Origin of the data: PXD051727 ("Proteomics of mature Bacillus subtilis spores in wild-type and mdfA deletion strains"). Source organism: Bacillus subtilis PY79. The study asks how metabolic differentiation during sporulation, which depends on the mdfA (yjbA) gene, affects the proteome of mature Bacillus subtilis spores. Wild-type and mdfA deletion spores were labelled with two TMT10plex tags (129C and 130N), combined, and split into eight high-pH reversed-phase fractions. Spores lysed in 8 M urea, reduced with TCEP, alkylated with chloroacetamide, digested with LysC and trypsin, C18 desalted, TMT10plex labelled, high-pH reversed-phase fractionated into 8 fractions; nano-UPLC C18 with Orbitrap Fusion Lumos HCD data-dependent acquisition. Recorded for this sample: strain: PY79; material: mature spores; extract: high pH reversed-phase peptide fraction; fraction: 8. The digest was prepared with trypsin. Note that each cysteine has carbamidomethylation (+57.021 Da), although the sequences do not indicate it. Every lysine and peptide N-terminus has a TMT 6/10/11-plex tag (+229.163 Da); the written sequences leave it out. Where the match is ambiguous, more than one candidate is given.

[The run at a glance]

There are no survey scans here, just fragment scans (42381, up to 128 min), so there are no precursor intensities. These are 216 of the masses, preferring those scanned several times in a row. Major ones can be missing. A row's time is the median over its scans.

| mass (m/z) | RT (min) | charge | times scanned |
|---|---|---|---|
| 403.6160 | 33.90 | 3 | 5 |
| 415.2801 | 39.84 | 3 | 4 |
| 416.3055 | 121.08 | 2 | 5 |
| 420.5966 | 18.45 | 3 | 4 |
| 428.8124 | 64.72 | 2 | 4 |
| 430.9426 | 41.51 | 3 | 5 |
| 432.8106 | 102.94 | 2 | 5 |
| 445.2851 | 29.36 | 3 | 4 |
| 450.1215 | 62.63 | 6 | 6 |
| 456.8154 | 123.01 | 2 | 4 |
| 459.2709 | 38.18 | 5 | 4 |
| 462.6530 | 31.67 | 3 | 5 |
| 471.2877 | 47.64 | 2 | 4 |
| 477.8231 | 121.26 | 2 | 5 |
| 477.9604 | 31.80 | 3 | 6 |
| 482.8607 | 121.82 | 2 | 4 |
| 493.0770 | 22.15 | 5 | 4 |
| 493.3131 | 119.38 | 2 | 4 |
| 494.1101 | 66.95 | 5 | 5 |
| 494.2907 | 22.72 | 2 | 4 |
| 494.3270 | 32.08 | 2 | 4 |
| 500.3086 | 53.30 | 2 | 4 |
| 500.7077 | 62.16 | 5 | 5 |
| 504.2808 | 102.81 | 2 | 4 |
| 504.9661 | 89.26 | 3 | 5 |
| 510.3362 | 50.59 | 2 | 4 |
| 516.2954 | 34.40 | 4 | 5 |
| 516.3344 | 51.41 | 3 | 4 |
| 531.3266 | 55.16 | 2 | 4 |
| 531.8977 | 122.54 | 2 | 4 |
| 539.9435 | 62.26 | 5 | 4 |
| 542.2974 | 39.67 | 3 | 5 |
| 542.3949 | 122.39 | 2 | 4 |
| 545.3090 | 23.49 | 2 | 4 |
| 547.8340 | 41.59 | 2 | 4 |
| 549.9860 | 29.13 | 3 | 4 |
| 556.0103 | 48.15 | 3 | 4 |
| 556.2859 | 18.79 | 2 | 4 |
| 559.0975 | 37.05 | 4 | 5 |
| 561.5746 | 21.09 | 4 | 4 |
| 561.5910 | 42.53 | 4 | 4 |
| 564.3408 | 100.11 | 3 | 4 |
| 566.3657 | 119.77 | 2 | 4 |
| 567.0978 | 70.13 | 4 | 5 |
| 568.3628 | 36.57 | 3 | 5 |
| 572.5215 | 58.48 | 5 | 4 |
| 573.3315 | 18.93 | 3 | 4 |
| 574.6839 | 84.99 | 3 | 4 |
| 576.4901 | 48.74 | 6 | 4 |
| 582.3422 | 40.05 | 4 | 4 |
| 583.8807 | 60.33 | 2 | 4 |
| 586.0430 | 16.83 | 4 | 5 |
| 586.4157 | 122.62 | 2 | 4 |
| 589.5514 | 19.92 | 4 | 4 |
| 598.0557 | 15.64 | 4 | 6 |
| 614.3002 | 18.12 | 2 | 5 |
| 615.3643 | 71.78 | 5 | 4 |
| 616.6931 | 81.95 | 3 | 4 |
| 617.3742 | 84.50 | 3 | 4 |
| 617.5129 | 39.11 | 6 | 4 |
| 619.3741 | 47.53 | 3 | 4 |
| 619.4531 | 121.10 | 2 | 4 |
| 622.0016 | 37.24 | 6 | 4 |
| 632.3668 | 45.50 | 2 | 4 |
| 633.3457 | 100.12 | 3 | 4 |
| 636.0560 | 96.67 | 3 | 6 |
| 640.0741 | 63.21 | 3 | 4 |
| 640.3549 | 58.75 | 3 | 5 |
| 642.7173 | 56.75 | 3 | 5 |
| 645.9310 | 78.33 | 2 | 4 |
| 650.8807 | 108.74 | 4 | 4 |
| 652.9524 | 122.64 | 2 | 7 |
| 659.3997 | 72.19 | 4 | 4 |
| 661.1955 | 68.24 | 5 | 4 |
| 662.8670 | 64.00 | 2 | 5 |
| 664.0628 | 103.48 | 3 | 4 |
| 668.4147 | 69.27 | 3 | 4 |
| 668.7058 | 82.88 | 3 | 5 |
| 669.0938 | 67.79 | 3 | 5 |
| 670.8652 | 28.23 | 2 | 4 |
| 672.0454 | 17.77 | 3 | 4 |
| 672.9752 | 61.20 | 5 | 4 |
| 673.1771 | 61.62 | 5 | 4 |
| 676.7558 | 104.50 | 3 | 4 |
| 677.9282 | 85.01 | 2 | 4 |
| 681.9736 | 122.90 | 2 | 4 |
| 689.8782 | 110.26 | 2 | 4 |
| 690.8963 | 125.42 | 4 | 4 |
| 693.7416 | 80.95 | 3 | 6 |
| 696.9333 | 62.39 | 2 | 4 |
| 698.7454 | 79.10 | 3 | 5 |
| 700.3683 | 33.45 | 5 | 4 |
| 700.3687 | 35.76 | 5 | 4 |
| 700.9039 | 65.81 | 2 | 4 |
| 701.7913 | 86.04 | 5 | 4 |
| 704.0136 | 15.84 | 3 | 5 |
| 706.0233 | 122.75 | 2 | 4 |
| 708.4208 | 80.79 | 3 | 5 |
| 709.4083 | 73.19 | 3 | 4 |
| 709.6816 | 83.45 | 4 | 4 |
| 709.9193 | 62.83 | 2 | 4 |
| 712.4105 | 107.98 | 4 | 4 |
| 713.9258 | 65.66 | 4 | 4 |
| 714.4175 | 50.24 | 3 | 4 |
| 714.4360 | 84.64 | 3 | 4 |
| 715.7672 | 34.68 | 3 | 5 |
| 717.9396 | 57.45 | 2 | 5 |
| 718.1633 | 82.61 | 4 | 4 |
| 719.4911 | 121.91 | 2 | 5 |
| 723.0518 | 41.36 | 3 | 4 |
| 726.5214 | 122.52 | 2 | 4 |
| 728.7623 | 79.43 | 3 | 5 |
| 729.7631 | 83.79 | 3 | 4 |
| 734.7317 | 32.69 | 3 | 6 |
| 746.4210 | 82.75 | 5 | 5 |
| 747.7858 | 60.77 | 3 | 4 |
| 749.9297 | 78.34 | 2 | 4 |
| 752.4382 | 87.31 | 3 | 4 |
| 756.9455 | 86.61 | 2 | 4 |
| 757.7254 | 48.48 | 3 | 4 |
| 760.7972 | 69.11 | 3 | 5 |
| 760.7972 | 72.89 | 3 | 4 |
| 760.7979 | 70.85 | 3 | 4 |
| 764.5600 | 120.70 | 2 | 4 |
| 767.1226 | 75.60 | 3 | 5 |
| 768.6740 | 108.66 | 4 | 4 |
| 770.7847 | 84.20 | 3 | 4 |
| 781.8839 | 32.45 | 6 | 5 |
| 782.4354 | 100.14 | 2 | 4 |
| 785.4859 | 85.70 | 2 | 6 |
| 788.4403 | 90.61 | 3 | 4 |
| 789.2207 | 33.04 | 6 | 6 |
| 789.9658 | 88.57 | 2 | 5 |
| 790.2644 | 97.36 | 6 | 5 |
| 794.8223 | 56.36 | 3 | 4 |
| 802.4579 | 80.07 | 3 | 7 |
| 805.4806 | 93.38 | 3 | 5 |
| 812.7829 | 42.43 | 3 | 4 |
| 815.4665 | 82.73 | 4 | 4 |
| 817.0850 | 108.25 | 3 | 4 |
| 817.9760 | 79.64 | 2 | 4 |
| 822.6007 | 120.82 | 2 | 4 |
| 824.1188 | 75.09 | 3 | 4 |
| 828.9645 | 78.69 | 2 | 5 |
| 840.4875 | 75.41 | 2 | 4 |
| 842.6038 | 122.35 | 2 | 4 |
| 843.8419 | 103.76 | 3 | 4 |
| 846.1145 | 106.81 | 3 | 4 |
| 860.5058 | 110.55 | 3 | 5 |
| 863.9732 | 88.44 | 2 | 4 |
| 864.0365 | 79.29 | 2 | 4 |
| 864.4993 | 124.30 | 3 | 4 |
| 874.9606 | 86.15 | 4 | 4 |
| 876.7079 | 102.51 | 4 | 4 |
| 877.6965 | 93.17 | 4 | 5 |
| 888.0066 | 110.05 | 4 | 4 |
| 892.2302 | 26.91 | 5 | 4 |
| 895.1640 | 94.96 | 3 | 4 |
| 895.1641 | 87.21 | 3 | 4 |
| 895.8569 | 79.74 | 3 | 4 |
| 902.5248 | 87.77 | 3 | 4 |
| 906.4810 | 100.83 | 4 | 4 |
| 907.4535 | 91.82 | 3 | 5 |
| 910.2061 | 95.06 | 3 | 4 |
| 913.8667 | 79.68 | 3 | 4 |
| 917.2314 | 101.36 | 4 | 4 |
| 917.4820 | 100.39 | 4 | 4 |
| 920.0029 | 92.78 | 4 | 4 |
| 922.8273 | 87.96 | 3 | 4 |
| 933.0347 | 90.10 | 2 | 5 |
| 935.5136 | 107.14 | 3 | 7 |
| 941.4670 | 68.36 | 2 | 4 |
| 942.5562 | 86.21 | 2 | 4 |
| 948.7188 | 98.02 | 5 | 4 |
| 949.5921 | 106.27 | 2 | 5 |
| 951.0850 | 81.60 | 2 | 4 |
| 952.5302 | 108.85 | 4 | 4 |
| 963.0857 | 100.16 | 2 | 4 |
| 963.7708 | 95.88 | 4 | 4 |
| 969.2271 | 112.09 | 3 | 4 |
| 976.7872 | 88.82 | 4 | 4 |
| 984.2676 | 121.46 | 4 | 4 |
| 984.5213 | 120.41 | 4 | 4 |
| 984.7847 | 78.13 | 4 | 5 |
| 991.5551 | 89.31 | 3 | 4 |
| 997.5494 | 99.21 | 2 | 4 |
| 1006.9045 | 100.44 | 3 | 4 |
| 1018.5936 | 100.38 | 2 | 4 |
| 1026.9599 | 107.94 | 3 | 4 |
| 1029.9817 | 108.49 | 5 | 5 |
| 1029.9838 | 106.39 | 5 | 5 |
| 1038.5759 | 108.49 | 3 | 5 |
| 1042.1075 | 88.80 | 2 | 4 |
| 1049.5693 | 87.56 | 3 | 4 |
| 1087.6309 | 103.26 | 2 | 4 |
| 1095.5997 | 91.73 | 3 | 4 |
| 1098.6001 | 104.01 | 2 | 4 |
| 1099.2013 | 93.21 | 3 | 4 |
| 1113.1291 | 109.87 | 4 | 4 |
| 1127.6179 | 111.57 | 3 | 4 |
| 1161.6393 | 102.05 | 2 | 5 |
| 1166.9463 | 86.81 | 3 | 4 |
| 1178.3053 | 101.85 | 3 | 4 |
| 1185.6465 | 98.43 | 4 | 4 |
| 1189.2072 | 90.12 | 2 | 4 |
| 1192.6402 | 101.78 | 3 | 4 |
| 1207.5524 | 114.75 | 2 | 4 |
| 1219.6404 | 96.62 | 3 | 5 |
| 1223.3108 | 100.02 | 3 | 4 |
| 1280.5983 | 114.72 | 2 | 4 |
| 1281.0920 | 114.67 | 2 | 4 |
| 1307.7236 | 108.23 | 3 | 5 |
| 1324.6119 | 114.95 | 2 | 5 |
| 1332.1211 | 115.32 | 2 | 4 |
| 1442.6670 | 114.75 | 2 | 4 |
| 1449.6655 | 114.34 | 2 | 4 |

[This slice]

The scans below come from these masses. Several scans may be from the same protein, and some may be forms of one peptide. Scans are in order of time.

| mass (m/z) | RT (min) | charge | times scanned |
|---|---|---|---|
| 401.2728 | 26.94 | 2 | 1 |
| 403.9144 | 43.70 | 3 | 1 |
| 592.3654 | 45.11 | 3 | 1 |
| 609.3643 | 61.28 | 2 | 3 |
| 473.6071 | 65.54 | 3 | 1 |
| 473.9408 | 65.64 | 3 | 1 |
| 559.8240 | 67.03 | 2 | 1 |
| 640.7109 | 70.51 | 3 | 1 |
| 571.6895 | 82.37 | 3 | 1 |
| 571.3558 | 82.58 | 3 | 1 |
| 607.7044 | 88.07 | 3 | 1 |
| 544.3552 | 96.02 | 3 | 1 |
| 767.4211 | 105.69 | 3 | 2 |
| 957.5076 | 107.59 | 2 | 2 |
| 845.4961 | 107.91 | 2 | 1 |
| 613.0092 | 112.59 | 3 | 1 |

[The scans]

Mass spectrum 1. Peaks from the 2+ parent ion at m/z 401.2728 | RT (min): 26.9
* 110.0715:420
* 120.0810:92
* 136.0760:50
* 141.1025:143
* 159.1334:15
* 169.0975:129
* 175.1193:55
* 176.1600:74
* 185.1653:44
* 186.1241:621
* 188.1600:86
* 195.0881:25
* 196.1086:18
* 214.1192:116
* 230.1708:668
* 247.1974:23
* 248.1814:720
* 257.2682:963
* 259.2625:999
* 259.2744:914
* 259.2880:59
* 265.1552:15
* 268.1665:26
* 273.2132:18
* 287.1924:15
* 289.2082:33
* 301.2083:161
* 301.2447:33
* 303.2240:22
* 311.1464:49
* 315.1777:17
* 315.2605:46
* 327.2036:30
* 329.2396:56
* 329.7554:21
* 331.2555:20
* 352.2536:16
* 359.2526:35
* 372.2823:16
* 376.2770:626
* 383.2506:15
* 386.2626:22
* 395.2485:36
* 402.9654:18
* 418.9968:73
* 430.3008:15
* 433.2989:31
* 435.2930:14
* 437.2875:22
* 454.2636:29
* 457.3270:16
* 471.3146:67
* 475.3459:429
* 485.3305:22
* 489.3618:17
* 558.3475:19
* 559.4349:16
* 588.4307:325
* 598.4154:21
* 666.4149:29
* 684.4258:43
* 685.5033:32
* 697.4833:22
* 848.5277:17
Annotated peaks: no ion series assigned
First choice: no confident match

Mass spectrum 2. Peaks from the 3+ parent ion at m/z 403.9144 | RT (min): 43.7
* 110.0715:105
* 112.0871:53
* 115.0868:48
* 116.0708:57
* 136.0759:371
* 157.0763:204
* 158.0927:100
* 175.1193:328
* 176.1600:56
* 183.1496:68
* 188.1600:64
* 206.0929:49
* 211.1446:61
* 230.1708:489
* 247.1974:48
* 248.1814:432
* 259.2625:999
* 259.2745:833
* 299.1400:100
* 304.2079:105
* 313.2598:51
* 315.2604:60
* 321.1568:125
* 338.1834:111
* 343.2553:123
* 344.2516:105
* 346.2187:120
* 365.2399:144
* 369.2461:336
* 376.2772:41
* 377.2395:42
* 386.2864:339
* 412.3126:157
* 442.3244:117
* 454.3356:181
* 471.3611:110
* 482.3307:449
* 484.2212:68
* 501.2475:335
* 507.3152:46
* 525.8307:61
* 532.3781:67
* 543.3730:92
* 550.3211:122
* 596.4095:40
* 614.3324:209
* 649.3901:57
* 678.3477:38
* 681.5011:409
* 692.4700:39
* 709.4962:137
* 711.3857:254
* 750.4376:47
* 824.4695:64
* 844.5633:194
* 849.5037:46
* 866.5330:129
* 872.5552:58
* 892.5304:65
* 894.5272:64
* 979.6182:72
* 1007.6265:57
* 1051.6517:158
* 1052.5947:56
Annotated peaks:
- 112.09: R-NH3 immonium
- 136.08: Y immonium
- 158.09: y1-NH3
- 175.12: y1
- 230.17: whole tag
- 321.16: y2-NH3
- 338.18: y2
- 471.36: a2
- 482.33: b2-NH3
- 484.22: y3-NH3
- 501.25: y3
- 596.41: b3
- 614.33: y4
- 681.50: a4
- 692.47: b4-NH3
- 709.50: b4
- 711.39: y5
- 824.47: y6
- 844.56: a5
- 872.56: b5
First choice: RLPLYYR
Probability correct: 0.99
Runners-up: nothing close
From: Redox-sensing transcriptional repressor Rex (rex, O05521)

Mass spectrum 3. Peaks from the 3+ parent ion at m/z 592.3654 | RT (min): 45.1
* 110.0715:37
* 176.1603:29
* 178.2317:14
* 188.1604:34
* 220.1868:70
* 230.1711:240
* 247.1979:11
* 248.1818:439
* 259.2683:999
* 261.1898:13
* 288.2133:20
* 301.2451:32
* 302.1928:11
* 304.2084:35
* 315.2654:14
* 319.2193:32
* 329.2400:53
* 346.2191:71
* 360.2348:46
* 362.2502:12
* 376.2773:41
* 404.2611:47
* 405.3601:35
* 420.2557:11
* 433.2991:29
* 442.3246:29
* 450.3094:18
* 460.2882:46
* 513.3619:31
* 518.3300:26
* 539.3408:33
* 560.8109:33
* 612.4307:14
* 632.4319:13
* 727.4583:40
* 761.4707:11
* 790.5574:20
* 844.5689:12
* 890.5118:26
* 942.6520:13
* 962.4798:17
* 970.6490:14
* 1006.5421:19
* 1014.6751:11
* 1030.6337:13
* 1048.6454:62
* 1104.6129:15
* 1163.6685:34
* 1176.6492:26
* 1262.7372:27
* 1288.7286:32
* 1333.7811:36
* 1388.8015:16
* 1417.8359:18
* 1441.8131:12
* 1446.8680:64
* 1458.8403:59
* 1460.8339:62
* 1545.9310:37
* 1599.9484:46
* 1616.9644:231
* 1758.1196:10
Annotated peaks:
- 230.17: whole tag
- 301.25: a1
- 329.24: b1
- 376.28: y1
- 433.30: y2
- 442.32: b2
- 513.36: b3
- 612.43: b4
- 727.46: b5
- 790.56: y3
- 1030.63: y5-H2O
- 1048.65: y5
- 1163.67: y6
- 1262.74: y7
- 1333.78: y8
- 1446.87: y9
First choice: VLAVDEEKGK
Probability correct: 0.90
Runners-up: nothing close
From: General stress protein 13 (yugI, P80870)

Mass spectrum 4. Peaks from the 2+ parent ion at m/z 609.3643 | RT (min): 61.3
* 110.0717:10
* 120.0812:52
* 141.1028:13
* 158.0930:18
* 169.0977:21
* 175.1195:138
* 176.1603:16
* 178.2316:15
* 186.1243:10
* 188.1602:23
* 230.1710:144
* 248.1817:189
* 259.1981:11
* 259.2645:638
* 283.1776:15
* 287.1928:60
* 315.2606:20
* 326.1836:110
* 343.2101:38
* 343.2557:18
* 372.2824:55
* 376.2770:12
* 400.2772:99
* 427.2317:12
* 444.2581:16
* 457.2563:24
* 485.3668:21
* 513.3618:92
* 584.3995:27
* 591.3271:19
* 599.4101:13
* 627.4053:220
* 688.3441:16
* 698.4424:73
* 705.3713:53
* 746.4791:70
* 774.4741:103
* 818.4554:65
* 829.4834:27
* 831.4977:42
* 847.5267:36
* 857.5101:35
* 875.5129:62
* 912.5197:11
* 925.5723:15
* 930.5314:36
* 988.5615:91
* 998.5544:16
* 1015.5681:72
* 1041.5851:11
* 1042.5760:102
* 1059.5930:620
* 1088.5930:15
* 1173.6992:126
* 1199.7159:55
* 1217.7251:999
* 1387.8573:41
Annotated peaks:
- 120.08: F immonium
- 158.09: y1-NH3
- 175.12: y1
- 230.17: whole tag
- 259.20: a1
- 287.19: b1
- 326.18: y3-NH3
- 343.21: y3
- 372.28: a2
- 400.28: b2
- 427.23: y4-NH3
- 444.26: y4
- 485.37: a3
- 513.36: b3
- 591.33: y5
- 599.41: a4
- 627.41: b4
- 688.34: y6-NH3
- 705.37: y6
- 746.48: a5
- 774.47: b5
- 818.46: y7
- 857.51: b6-H2O
- 1217.73: prec
First choice: GILNFTPAR
Probability correct: 0.99
Runners-up: nothing close
From: Redox-sensing transcriptional repressor Rex (rex, O05521)

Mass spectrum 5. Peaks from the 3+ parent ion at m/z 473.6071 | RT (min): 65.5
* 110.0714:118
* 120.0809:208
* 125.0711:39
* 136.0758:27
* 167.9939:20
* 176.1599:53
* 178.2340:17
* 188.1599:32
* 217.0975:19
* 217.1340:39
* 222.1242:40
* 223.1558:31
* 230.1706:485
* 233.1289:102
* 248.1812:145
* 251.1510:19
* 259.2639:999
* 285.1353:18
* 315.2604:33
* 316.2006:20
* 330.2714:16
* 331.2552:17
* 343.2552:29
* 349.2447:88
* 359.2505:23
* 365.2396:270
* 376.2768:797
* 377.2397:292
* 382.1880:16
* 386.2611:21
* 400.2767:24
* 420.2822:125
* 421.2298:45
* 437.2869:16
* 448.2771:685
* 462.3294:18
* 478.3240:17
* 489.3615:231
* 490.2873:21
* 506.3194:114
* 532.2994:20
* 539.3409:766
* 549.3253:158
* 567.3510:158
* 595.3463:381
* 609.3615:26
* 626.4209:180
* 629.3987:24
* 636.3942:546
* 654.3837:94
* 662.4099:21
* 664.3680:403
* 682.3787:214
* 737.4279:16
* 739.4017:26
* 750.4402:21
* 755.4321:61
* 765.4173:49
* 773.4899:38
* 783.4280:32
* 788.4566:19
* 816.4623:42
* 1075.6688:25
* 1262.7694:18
Annotated peaks:
- 120.08: F immonium
- 136.08: Y immonium
- 230.17: whole tag
- 349.24: a1
- 359.25: y1-NH3
- 376.28: y1
- 377.24: b1
- 420.28: a2
- 448.28: b2
- 539.34: y2
- 567.35: a3
- 595.35: b3
- 636.39: y3
- 654.38: a4
- 664.37: b4-H2O
- 682.38: b4
- 755.43: a5
- 765.42: b5-H2O
- 783.43: b5
First choice: FAFSTPYK
Probability correct: 0.99
Runners-up: nothing close
From: Probable ABC transporter extracellular-binding protein YckB (yckB, P42400)

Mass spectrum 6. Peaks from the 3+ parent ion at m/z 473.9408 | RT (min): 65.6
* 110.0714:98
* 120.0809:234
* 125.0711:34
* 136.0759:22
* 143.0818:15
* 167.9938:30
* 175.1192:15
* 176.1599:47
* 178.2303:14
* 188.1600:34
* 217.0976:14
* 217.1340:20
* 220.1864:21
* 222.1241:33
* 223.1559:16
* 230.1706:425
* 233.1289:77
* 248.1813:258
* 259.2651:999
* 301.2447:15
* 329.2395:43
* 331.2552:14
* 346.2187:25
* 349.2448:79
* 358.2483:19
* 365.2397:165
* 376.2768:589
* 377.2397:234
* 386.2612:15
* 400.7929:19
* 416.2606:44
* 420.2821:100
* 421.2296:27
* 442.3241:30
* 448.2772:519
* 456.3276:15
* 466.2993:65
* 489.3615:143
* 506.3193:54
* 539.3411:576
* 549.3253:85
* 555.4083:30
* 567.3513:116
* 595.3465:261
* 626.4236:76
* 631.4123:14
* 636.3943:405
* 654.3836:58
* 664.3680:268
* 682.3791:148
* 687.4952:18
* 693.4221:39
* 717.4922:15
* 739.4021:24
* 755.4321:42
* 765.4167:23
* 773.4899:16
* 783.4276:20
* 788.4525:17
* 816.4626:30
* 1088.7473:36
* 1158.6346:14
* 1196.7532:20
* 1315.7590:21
Annotated peaks:
- 120.08: F immonium
- 136.08: Y immonium
- 230.17: whole tag
- 349.24: a1
- 376.28: y1
- 377.24: b1
- 420.28: a2
- 448.28: b2
- 539.34: y2
- 567.35: a3
- 595.35: b3
- 636.39: y3
- 654.38: a4
- 664.37: b4-H2O
- 682.38: b4
- 755.43: a5
- 765.42: b5-H2O
- 783.43: b5
First choice: FAFSTPYK isolated at M+1
Probability correct: 0.99
Runners-up: nothing close
From: Probable ABC transporter extracellular-binding protein YckB (yckB, P42400)

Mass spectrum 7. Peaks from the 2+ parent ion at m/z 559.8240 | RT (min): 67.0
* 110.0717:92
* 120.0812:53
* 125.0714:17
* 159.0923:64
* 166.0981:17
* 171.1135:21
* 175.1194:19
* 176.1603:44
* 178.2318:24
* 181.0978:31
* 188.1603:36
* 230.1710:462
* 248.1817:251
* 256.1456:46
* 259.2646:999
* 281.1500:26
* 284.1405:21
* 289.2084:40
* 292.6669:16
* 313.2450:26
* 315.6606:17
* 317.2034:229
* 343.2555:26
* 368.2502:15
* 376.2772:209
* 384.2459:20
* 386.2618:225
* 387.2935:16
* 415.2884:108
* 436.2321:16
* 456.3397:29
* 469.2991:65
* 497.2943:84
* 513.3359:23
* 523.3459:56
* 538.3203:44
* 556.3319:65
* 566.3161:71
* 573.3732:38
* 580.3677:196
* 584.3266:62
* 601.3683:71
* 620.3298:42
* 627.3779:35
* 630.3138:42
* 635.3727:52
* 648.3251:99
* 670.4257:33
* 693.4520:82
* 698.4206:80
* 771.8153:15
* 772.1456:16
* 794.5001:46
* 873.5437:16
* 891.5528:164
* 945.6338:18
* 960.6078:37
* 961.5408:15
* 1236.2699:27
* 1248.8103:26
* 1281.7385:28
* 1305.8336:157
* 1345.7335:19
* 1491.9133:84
Annotated peaks: no ion series assigned
First choice: no reliable match

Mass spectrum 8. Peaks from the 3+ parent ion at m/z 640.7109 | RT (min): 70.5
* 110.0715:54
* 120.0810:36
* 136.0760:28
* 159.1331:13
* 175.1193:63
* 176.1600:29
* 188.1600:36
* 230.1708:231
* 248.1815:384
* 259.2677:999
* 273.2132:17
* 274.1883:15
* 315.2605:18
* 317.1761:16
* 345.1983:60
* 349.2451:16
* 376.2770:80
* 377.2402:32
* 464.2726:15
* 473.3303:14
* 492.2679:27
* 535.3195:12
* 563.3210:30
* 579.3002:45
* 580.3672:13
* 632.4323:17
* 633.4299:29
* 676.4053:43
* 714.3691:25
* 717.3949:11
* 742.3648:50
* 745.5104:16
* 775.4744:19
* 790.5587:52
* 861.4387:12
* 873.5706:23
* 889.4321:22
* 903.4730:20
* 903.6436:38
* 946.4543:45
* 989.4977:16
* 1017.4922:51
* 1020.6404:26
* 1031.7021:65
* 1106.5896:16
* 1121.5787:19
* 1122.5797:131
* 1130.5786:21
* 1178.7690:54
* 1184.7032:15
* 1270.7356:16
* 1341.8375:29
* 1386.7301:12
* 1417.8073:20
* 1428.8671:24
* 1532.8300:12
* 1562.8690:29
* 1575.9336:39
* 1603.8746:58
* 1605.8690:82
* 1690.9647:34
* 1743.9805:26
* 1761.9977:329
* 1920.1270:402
Annotated peaks:
- 120.08: F immonium
- 136.08: Y immonium
- 230.17: whole tag
- 345.20: b1
- 376.28: y1
- 464.27: a2
- 492.27: b2
- 579.30: b3
- 714.37: a4
- 742.36: b4
- 790.56: y3
- 861.44: a5
- 889.43: b5
- 903.64: y4
- 946.45: b6
- 989.50: a7
- 1017.49: b7
- 1031.70: y6
- 1130.58: b8
- 1178.77: y7
- 1341.84: y8
- 1428.87: y9
- 1575.93: y10
- 1920.13: prec
First choice: DFSYFGALGKK
Probability correct: 0.99
Runners-up: nothing close
From: Redox-sensing transcriptional repressor Rex (rex, O05521)

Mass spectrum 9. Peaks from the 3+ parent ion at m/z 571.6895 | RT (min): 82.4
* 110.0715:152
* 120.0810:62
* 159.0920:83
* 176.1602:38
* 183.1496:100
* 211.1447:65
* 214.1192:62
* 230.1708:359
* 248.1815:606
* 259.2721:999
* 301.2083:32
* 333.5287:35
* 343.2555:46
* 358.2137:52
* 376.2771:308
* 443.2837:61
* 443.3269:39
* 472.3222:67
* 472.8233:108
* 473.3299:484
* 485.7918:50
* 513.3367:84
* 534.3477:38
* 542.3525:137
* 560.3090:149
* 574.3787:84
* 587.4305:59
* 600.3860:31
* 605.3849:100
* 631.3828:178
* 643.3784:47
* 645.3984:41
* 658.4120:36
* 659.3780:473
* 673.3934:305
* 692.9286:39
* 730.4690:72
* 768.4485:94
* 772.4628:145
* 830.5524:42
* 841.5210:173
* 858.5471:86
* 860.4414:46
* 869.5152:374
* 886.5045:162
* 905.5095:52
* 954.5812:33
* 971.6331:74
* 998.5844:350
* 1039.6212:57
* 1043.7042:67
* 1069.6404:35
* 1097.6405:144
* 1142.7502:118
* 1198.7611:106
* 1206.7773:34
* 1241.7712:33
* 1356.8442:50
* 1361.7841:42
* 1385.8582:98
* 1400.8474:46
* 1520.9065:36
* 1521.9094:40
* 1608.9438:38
Annotated peaks:
- 230.17: whole tag
- 343.26: b1
- 376.28: y1
- 473.33: y2
- 560.31: b3
- 574.38: y3
- 631.38: a4
- 659.38: b4
- 730.47: y5
- 841.52: a6
- 869.52: b6
- 1039.62: b8
First choice: LCGVPILGVTPK isolated at M+1
Probability correct: 0.99
Runners-up: nothing close
From: ATP-dependent dethiobiotin synthetase BioD (bioD, P53558)

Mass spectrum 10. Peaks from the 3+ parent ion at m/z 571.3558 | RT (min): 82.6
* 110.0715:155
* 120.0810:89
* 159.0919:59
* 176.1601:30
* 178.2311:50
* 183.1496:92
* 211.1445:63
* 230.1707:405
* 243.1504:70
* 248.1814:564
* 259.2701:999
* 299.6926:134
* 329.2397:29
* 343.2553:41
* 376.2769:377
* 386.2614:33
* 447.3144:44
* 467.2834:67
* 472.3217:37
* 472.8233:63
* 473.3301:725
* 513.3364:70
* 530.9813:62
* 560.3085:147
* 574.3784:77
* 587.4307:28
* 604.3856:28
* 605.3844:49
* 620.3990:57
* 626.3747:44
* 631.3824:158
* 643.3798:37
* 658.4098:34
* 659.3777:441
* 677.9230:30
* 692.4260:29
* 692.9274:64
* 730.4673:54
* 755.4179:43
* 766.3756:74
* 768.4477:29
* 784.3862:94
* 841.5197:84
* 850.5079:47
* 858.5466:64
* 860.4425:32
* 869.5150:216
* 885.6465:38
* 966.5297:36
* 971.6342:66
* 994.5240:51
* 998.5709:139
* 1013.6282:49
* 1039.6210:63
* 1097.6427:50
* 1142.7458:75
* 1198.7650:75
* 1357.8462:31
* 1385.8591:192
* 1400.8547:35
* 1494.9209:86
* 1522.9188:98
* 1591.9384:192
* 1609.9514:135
Annotated peaks:
- 230.17: whole tag
- 343.26: b1
- 376.28: y1
- 473.33: y2
- 560.31: b3
- 574.38: y3
- 631.38: a4
- 659.38: b4
- 730.47: y5
- 841.52: a6
- 869.52: b6
- 1039.62: b8
First choice: LCGVPILGVTPK
Probability correct: 0.99
Runners-up: nothing close
From: ATP-dependent dethiobiotin synthetase BioD (bioD, P53558)

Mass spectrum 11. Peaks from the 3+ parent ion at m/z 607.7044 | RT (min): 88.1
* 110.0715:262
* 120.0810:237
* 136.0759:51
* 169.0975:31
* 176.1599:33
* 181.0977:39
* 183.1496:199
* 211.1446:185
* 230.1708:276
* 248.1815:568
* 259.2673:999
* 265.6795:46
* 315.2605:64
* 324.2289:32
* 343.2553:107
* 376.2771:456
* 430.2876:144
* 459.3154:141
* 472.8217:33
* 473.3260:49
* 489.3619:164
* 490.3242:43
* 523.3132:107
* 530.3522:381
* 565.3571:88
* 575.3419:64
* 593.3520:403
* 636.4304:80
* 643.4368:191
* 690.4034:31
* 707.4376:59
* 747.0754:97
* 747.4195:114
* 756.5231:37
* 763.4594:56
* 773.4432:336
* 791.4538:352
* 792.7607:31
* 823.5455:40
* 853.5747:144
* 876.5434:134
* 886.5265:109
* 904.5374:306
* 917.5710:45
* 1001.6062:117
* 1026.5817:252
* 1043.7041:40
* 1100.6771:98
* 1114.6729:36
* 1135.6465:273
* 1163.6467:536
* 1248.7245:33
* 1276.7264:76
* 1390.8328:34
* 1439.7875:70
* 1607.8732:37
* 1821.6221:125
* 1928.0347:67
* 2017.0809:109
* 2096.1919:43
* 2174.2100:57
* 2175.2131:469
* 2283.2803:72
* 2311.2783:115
Annotated peaks:
- 136.08: Y immonium
- 230.17: whole tag
- 315.26: a1
- 324.23: int(LPL)
- 343.26: b1
- 376.28: y1
- 430.29: b2
- 459.32: y2-CH4SO
- 523.31: y2
- 530.35: y3-CH4SO
- 565.36: a3
- 575.34: b3-H2O
- 593.35: b3
- 643.44: y4-CH4SO
- 690.40: b4
- 707.44: y4
- 756.52: y5-CH4SO
- 763.46: a5
- 773.44: b5-H2O
- 791.45: b5
- 853.57: y6-CH4SO
- 876.54: a6
- 886.53: b6-H2O
- 904.54: b6
- 917.57: y6
- 1114.67: b8
First choice: ISYPTLPLIAM[+15.9949]K
Probability correct: 0.99
Runners-up: nothing close
From: ATP-dependent helicase/nuclease subunit A (addA, P23478)

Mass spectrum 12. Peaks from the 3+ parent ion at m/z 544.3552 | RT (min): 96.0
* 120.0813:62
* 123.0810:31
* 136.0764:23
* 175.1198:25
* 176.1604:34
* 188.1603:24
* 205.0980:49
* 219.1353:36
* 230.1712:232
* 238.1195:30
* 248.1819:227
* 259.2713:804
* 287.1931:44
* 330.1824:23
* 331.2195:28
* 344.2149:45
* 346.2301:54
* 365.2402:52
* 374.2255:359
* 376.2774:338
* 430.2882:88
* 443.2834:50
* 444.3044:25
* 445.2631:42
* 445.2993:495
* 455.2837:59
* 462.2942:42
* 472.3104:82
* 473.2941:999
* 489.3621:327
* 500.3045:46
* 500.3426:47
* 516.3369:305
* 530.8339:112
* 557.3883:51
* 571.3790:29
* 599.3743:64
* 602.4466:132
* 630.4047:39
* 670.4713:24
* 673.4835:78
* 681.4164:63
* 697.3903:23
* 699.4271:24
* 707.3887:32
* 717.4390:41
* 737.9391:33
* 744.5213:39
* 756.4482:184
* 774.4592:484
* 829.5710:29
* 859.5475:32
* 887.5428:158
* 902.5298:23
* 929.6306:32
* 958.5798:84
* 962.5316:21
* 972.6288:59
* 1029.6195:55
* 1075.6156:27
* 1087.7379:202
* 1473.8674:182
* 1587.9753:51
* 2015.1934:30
Annotated peaks:
- 230.17: whole tag
- 331.22: b1
- 376.28: y1
- 430.29: b2
- 489.36: y2
- 602.45: y3
- 630.40: b4
- 673.48: y4
- 699.43: b5-H2O
- 717.44: b5
- 744.52: y5
- 756.45: b6-H2O
- 774.46: b6
- 859.55: a7
- 887.54: b7
- 958.58: b8
- 1029.62: b9
First choice: TVISSGLAALLK
Probability correct: 0.99
Runners-up: nothing close
From: ATP-dependent dethiobiotin synthetase BioD (bioD, P53558)

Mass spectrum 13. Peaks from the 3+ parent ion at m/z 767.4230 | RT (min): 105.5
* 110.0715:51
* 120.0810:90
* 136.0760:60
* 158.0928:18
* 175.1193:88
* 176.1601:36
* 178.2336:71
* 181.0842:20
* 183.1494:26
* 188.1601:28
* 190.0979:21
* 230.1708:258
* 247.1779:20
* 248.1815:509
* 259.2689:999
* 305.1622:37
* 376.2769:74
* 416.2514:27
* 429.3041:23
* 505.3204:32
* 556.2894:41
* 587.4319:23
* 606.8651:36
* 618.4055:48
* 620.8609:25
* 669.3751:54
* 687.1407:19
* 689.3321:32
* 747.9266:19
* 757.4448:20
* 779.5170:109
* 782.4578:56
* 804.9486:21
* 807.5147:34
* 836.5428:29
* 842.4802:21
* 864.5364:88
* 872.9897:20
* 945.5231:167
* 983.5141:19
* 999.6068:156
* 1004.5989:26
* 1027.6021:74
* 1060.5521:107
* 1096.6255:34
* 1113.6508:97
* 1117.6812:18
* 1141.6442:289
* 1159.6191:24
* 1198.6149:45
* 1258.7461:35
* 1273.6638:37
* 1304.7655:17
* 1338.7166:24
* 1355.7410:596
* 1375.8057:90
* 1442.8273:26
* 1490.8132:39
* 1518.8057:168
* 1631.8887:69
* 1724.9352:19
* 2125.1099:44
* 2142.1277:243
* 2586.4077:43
Annotated peaks:
- 120.08: F immonium
- 136.08: Y immonium
- 158.09: y1-NH3
- 175.12: y1
- 230.17: whole tag
- 305.16: y2-NH3
- 556.29: y4
- 587.43: b1
- 620.86: b7 2+
- 669.38: y5
- 779.52: a3
- 782.46: y6
- 807.51: b3
- 836.54: a4
- 864.54: b4
- 872.99: b11 2+
- 945.52: y7
- 999.61: a5
- 1027.60: b5
- 1060.55: y8
- 1113.65: a6
- 1141.64: b6
- 1159.62: y9
- 1273.66: y10
- 1338.72: b8-NH3
- 1355.74: b8
- 1490.81: a9
- 1518.81: b9
- 1631.89: b10
First choice: KGYGYNVDYLLSFFR
Probability correct: 0.99
Runners-up: nothing close
From: Redox-sensing transcriptional repressor Rex (rex, O05521)

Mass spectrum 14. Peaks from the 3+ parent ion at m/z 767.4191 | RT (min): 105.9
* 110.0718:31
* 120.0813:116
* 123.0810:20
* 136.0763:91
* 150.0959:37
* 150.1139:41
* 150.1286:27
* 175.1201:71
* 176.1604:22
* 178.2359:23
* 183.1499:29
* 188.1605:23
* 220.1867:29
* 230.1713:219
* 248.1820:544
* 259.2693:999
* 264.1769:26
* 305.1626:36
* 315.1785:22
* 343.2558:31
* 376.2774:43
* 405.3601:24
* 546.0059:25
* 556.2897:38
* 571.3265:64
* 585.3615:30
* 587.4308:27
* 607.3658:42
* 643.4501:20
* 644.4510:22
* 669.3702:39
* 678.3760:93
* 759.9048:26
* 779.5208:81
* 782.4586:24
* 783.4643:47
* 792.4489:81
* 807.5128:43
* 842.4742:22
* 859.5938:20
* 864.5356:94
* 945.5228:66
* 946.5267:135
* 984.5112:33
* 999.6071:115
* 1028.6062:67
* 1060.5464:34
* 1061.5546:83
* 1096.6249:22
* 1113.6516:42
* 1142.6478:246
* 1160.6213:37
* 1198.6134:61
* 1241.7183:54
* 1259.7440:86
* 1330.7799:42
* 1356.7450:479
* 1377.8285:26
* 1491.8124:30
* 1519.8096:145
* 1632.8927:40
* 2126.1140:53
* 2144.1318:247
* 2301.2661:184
Same precursor as scan 13 and at about the same time. The peaks in common include that scan's b3, b4, y1, y4, y5, y6, y7 and y8.
Annotated peaks:
- 120.08: F immonium
- 136.08: Y immonium
- 175.12: y1
- 230.17: whole tag
- 305.16: y2-NH3
- 556.29: y4
- 571.33: b6 2+
- 587.43: b1
- 644.45: b2
- 669.37: y5
- 678.38: b8 2+
- 759.90: b9 2+
- 779.52: a3
- 782.46: y6
- 807.51: b3
- 864.54: b4
- 945.52: y7
- 1060.55: y8
First choice: KGYGYNVDYLLSFFR
Probability correct: 0.99
Runners-up: nothing close
From: Redox-sensing transcriptional repressor Rex (rex, O05521)

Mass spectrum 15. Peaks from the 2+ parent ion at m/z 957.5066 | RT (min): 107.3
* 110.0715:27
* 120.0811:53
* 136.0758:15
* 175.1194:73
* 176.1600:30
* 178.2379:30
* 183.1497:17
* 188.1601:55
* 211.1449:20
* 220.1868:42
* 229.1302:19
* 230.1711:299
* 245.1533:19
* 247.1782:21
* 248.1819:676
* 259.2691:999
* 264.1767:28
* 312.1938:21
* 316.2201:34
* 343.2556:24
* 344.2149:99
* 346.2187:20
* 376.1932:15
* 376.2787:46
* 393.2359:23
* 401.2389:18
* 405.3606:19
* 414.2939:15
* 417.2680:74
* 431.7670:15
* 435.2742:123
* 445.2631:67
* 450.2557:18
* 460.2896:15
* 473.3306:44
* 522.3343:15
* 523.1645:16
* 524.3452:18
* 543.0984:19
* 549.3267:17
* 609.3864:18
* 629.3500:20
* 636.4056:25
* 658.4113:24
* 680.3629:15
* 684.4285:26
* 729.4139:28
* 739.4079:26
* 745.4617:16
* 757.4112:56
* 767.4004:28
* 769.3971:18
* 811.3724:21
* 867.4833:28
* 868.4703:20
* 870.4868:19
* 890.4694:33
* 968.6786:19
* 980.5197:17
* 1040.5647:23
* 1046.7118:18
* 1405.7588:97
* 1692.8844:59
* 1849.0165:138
Annotated peaks:
- 120.08: F immonium
- 175.12: y1
- 230.17: whole tag
- 316.22: a1
- 344.21: b1
- 417.27: a2
- 435.27: y3
- 445.26: b2
- 629.35: b4
- 729.41: a5
- 757.41: b5
- 870.49: b6
- 980.52: y8-CH4SO
- 1040.56: b8-CH4SO
- 1405.76: y12-CH4SO
First choice: NTPSQLSM[+15.9949]LFDFLR
Probability correct: 0.99
Runners-up: nothing close
From: Putative ADP-ribose pyrophosphatase YjhB (yjhB, C0SPC3)

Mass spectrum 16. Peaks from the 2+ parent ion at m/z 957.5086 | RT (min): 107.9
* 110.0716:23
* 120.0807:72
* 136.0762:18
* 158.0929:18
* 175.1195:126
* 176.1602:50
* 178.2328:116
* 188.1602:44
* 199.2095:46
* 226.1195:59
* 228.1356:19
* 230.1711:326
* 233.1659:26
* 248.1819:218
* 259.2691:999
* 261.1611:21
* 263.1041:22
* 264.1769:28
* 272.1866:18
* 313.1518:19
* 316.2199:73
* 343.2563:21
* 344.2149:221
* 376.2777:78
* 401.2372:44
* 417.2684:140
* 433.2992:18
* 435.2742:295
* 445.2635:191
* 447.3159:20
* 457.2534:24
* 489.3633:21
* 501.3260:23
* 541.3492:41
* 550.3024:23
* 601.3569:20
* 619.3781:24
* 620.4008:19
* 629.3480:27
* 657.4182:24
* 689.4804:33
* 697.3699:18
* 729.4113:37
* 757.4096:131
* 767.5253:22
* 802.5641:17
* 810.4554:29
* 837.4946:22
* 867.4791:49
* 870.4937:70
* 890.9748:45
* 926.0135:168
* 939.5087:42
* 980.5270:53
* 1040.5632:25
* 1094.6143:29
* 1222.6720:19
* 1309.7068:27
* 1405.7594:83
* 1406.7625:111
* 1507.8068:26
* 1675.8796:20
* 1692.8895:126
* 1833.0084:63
The same precursor as scan 15. The peaks in common include scan 15's b1, b2, b4, b5, b6, y1 and y3.
Annotated peaks:
- 120.08: F immonium
- 158.09: y1-NH3
- 175.12: y1
- 230.17: whole tag
- 313.15: int(PSQ)
- 316.22: a1
- 344.21: b1
- 417.27: a2
- 435.27: y3
- 445.26: b2
- 550.30: y4
- 601.36: a4
- 629.35: b4
- 697.37: y5
- 729.41: a5
- 757.41: b5
- 810.46: y6
- 870.49: b6
- 939.51: b7-H2O
- 980.53: y8-CH4SO
- 1040.56: b8-CH4SO
- 1405.76: y12-CH4SO
- 1406.76: y12-CH4SO M+1
First choice: NTPSQLSM[+15.9949]LFDFLR
Probability correct: 0.90
Runners-up: nothing close
From: Putative ADP-ribose pyrophosphatase YjhB (yjhB, C0SPC3)

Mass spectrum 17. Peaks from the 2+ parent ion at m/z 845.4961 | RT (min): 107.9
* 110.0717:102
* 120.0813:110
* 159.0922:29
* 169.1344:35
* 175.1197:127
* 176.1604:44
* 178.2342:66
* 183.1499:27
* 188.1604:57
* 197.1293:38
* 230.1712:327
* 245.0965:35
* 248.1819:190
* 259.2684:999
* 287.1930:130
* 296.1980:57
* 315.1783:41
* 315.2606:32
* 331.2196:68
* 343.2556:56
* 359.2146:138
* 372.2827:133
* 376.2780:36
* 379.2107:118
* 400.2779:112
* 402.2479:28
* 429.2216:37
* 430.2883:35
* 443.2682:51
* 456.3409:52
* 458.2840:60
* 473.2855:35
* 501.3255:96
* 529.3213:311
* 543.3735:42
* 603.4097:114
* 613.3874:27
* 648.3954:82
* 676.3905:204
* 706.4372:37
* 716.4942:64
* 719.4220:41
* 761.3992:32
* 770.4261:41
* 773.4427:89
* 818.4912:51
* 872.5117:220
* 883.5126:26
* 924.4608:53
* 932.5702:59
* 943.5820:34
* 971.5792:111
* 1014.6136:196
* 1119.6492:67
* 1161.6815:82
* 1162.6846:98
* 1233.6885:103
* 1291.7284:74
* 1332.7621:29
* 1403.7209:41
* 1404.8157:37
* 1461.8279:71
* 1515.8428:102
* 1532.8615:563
Annotated peaks:
- 120.08: F immonium
- 175.12: y1
- 230.17: whole tag
- 287.19: b1
- 296.20: int(PVV)
- 372.28: a2
- 400.28: b2
- 402.25: y4
- 443.27: int(FPVV)
- 473.29: y5
- 501.33: a3
- 529.32: b3
- 648.40: a4
- 676.39: b4
- 719.42: y7
- 773.44: b5
- 818.49: y8
- 872.51: b6
- 943.58: a7
- 971.58: b7
- 1014.61: y10
- 1161.68: y11
- 1162.68: y11 M+1
First choice: GLEFPVVFVAGLGR
Probability correct: 0.99
Runners-up: nothing close
From: ATP-dependent helicase/nuclease subunit A (addA, P23478)

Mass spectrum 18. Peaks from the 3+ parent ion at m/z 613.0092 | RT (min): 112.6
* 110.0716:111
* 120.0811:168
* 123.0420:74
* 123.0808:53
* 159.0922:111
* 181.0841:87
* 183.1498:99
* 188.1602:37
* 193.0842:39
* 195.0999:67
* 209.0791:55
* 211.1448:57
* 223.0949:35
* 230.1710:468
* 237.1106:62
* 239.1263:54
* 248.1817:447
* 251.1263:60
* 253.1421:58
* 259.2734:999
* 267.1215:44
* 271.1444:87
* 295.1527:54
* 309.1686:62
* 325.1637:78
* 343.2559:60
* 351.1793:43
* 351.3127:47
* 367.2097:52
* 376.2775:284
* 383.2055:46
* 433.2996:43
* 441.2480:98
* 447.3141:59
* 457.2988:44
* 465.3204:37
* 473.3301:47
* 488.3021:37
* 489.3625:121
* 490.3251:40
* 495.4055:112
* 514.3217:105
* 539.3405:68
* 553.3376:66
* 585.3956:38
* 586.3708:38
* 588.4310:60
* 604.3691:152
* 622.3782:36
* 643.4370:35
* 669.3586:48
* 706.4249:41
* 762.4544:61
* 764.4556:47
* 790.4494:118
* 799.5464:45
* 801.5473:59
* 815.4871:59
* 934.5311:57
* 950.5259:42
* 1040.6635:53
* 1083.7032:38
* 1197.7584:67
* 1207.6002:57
Annotated peaks:
- 120.08: F immonium
- 159.09: W immonium
- 230.17: whole tag
- 343.26: b1
- 376.28: y1
- 490.33: b2
- 539.34: y2
- 604.37: b3
- 622.38: y3-CH4SO
- 762.45: a4
- 790.45: b4
First choice: IFNWLFTM[+15.9949]YK
Probability correct: 0.99
Runners-up: nothing close
From: Quinol oxidase subunit 1 (qoxB, P34956)

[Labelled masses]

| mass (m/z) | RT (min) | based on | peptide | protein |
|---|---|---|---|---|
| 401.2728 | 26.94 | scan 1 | unlabelled | - |
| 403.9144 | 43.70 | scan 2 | RLPLYYR | rex |
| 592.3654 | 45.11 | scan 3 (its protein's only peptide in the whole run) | VLAVDEEKGK | yugI (rests on one peptide) |
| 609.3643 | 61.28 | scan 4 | GILNFTPAR | rex |
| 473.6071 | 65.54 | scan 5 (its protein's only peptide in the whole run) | FAFSTPYK | yckB (rests on one peptide) |
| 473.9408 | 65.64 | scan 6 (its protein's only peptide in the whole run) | FAFSTPYK isolated at M+1 | yckB (rests on one peptide) |
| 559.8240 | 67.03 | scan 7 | unlabelled | - |
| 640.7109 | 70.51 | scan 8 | DFSYFGALGKK | rex |
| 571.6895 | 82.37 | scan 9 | LCGVPILGVTPK isolated at M+1 | bioD |
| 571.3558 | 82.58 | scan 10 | LCGVPILGVTPK | bioD |
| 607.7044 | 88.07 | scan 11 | ISYPTLPLIAM[+15.9949]K | addA |
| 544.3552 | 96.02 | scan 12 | TVISSGLAALLK | bioD |
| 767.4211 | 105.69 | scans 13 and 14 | KGYGYNVDYLLSFFR | rex |
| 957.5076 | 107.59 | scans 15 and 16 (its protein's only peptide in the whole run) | NTPSQLSM[+15.9949]LFDFLR | yjhB (rests on one peptide) |
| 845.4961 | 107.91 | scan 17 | GLEFPVVFVAGLGR | addA |
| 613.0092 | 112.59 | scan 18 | IFNWLFTM[+15.9949]YK | qoxB |

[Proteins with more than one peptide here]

- Scans 2, 4, 8, 13 and 14: 4 peptides of Redox-sensing transcriptional repressor Rex (rex, O05521). These scans cover residues 15-21, 53-77 and 172-180 of its 215 residues.
- Scans 9, 10 and 12: 2 peptides of ATP-dependent dethiobiotin synthetase BioD (bioD, P53558). These scans cover residues 16-27 and 192-203 of its 231 residues.
- Scans 11 and 17: 2 peptides of ATP-dependent helicase/nuclease subunit A (addA, P23478). These scans cover residues 798-811 and 841-852 of its 1232 residues.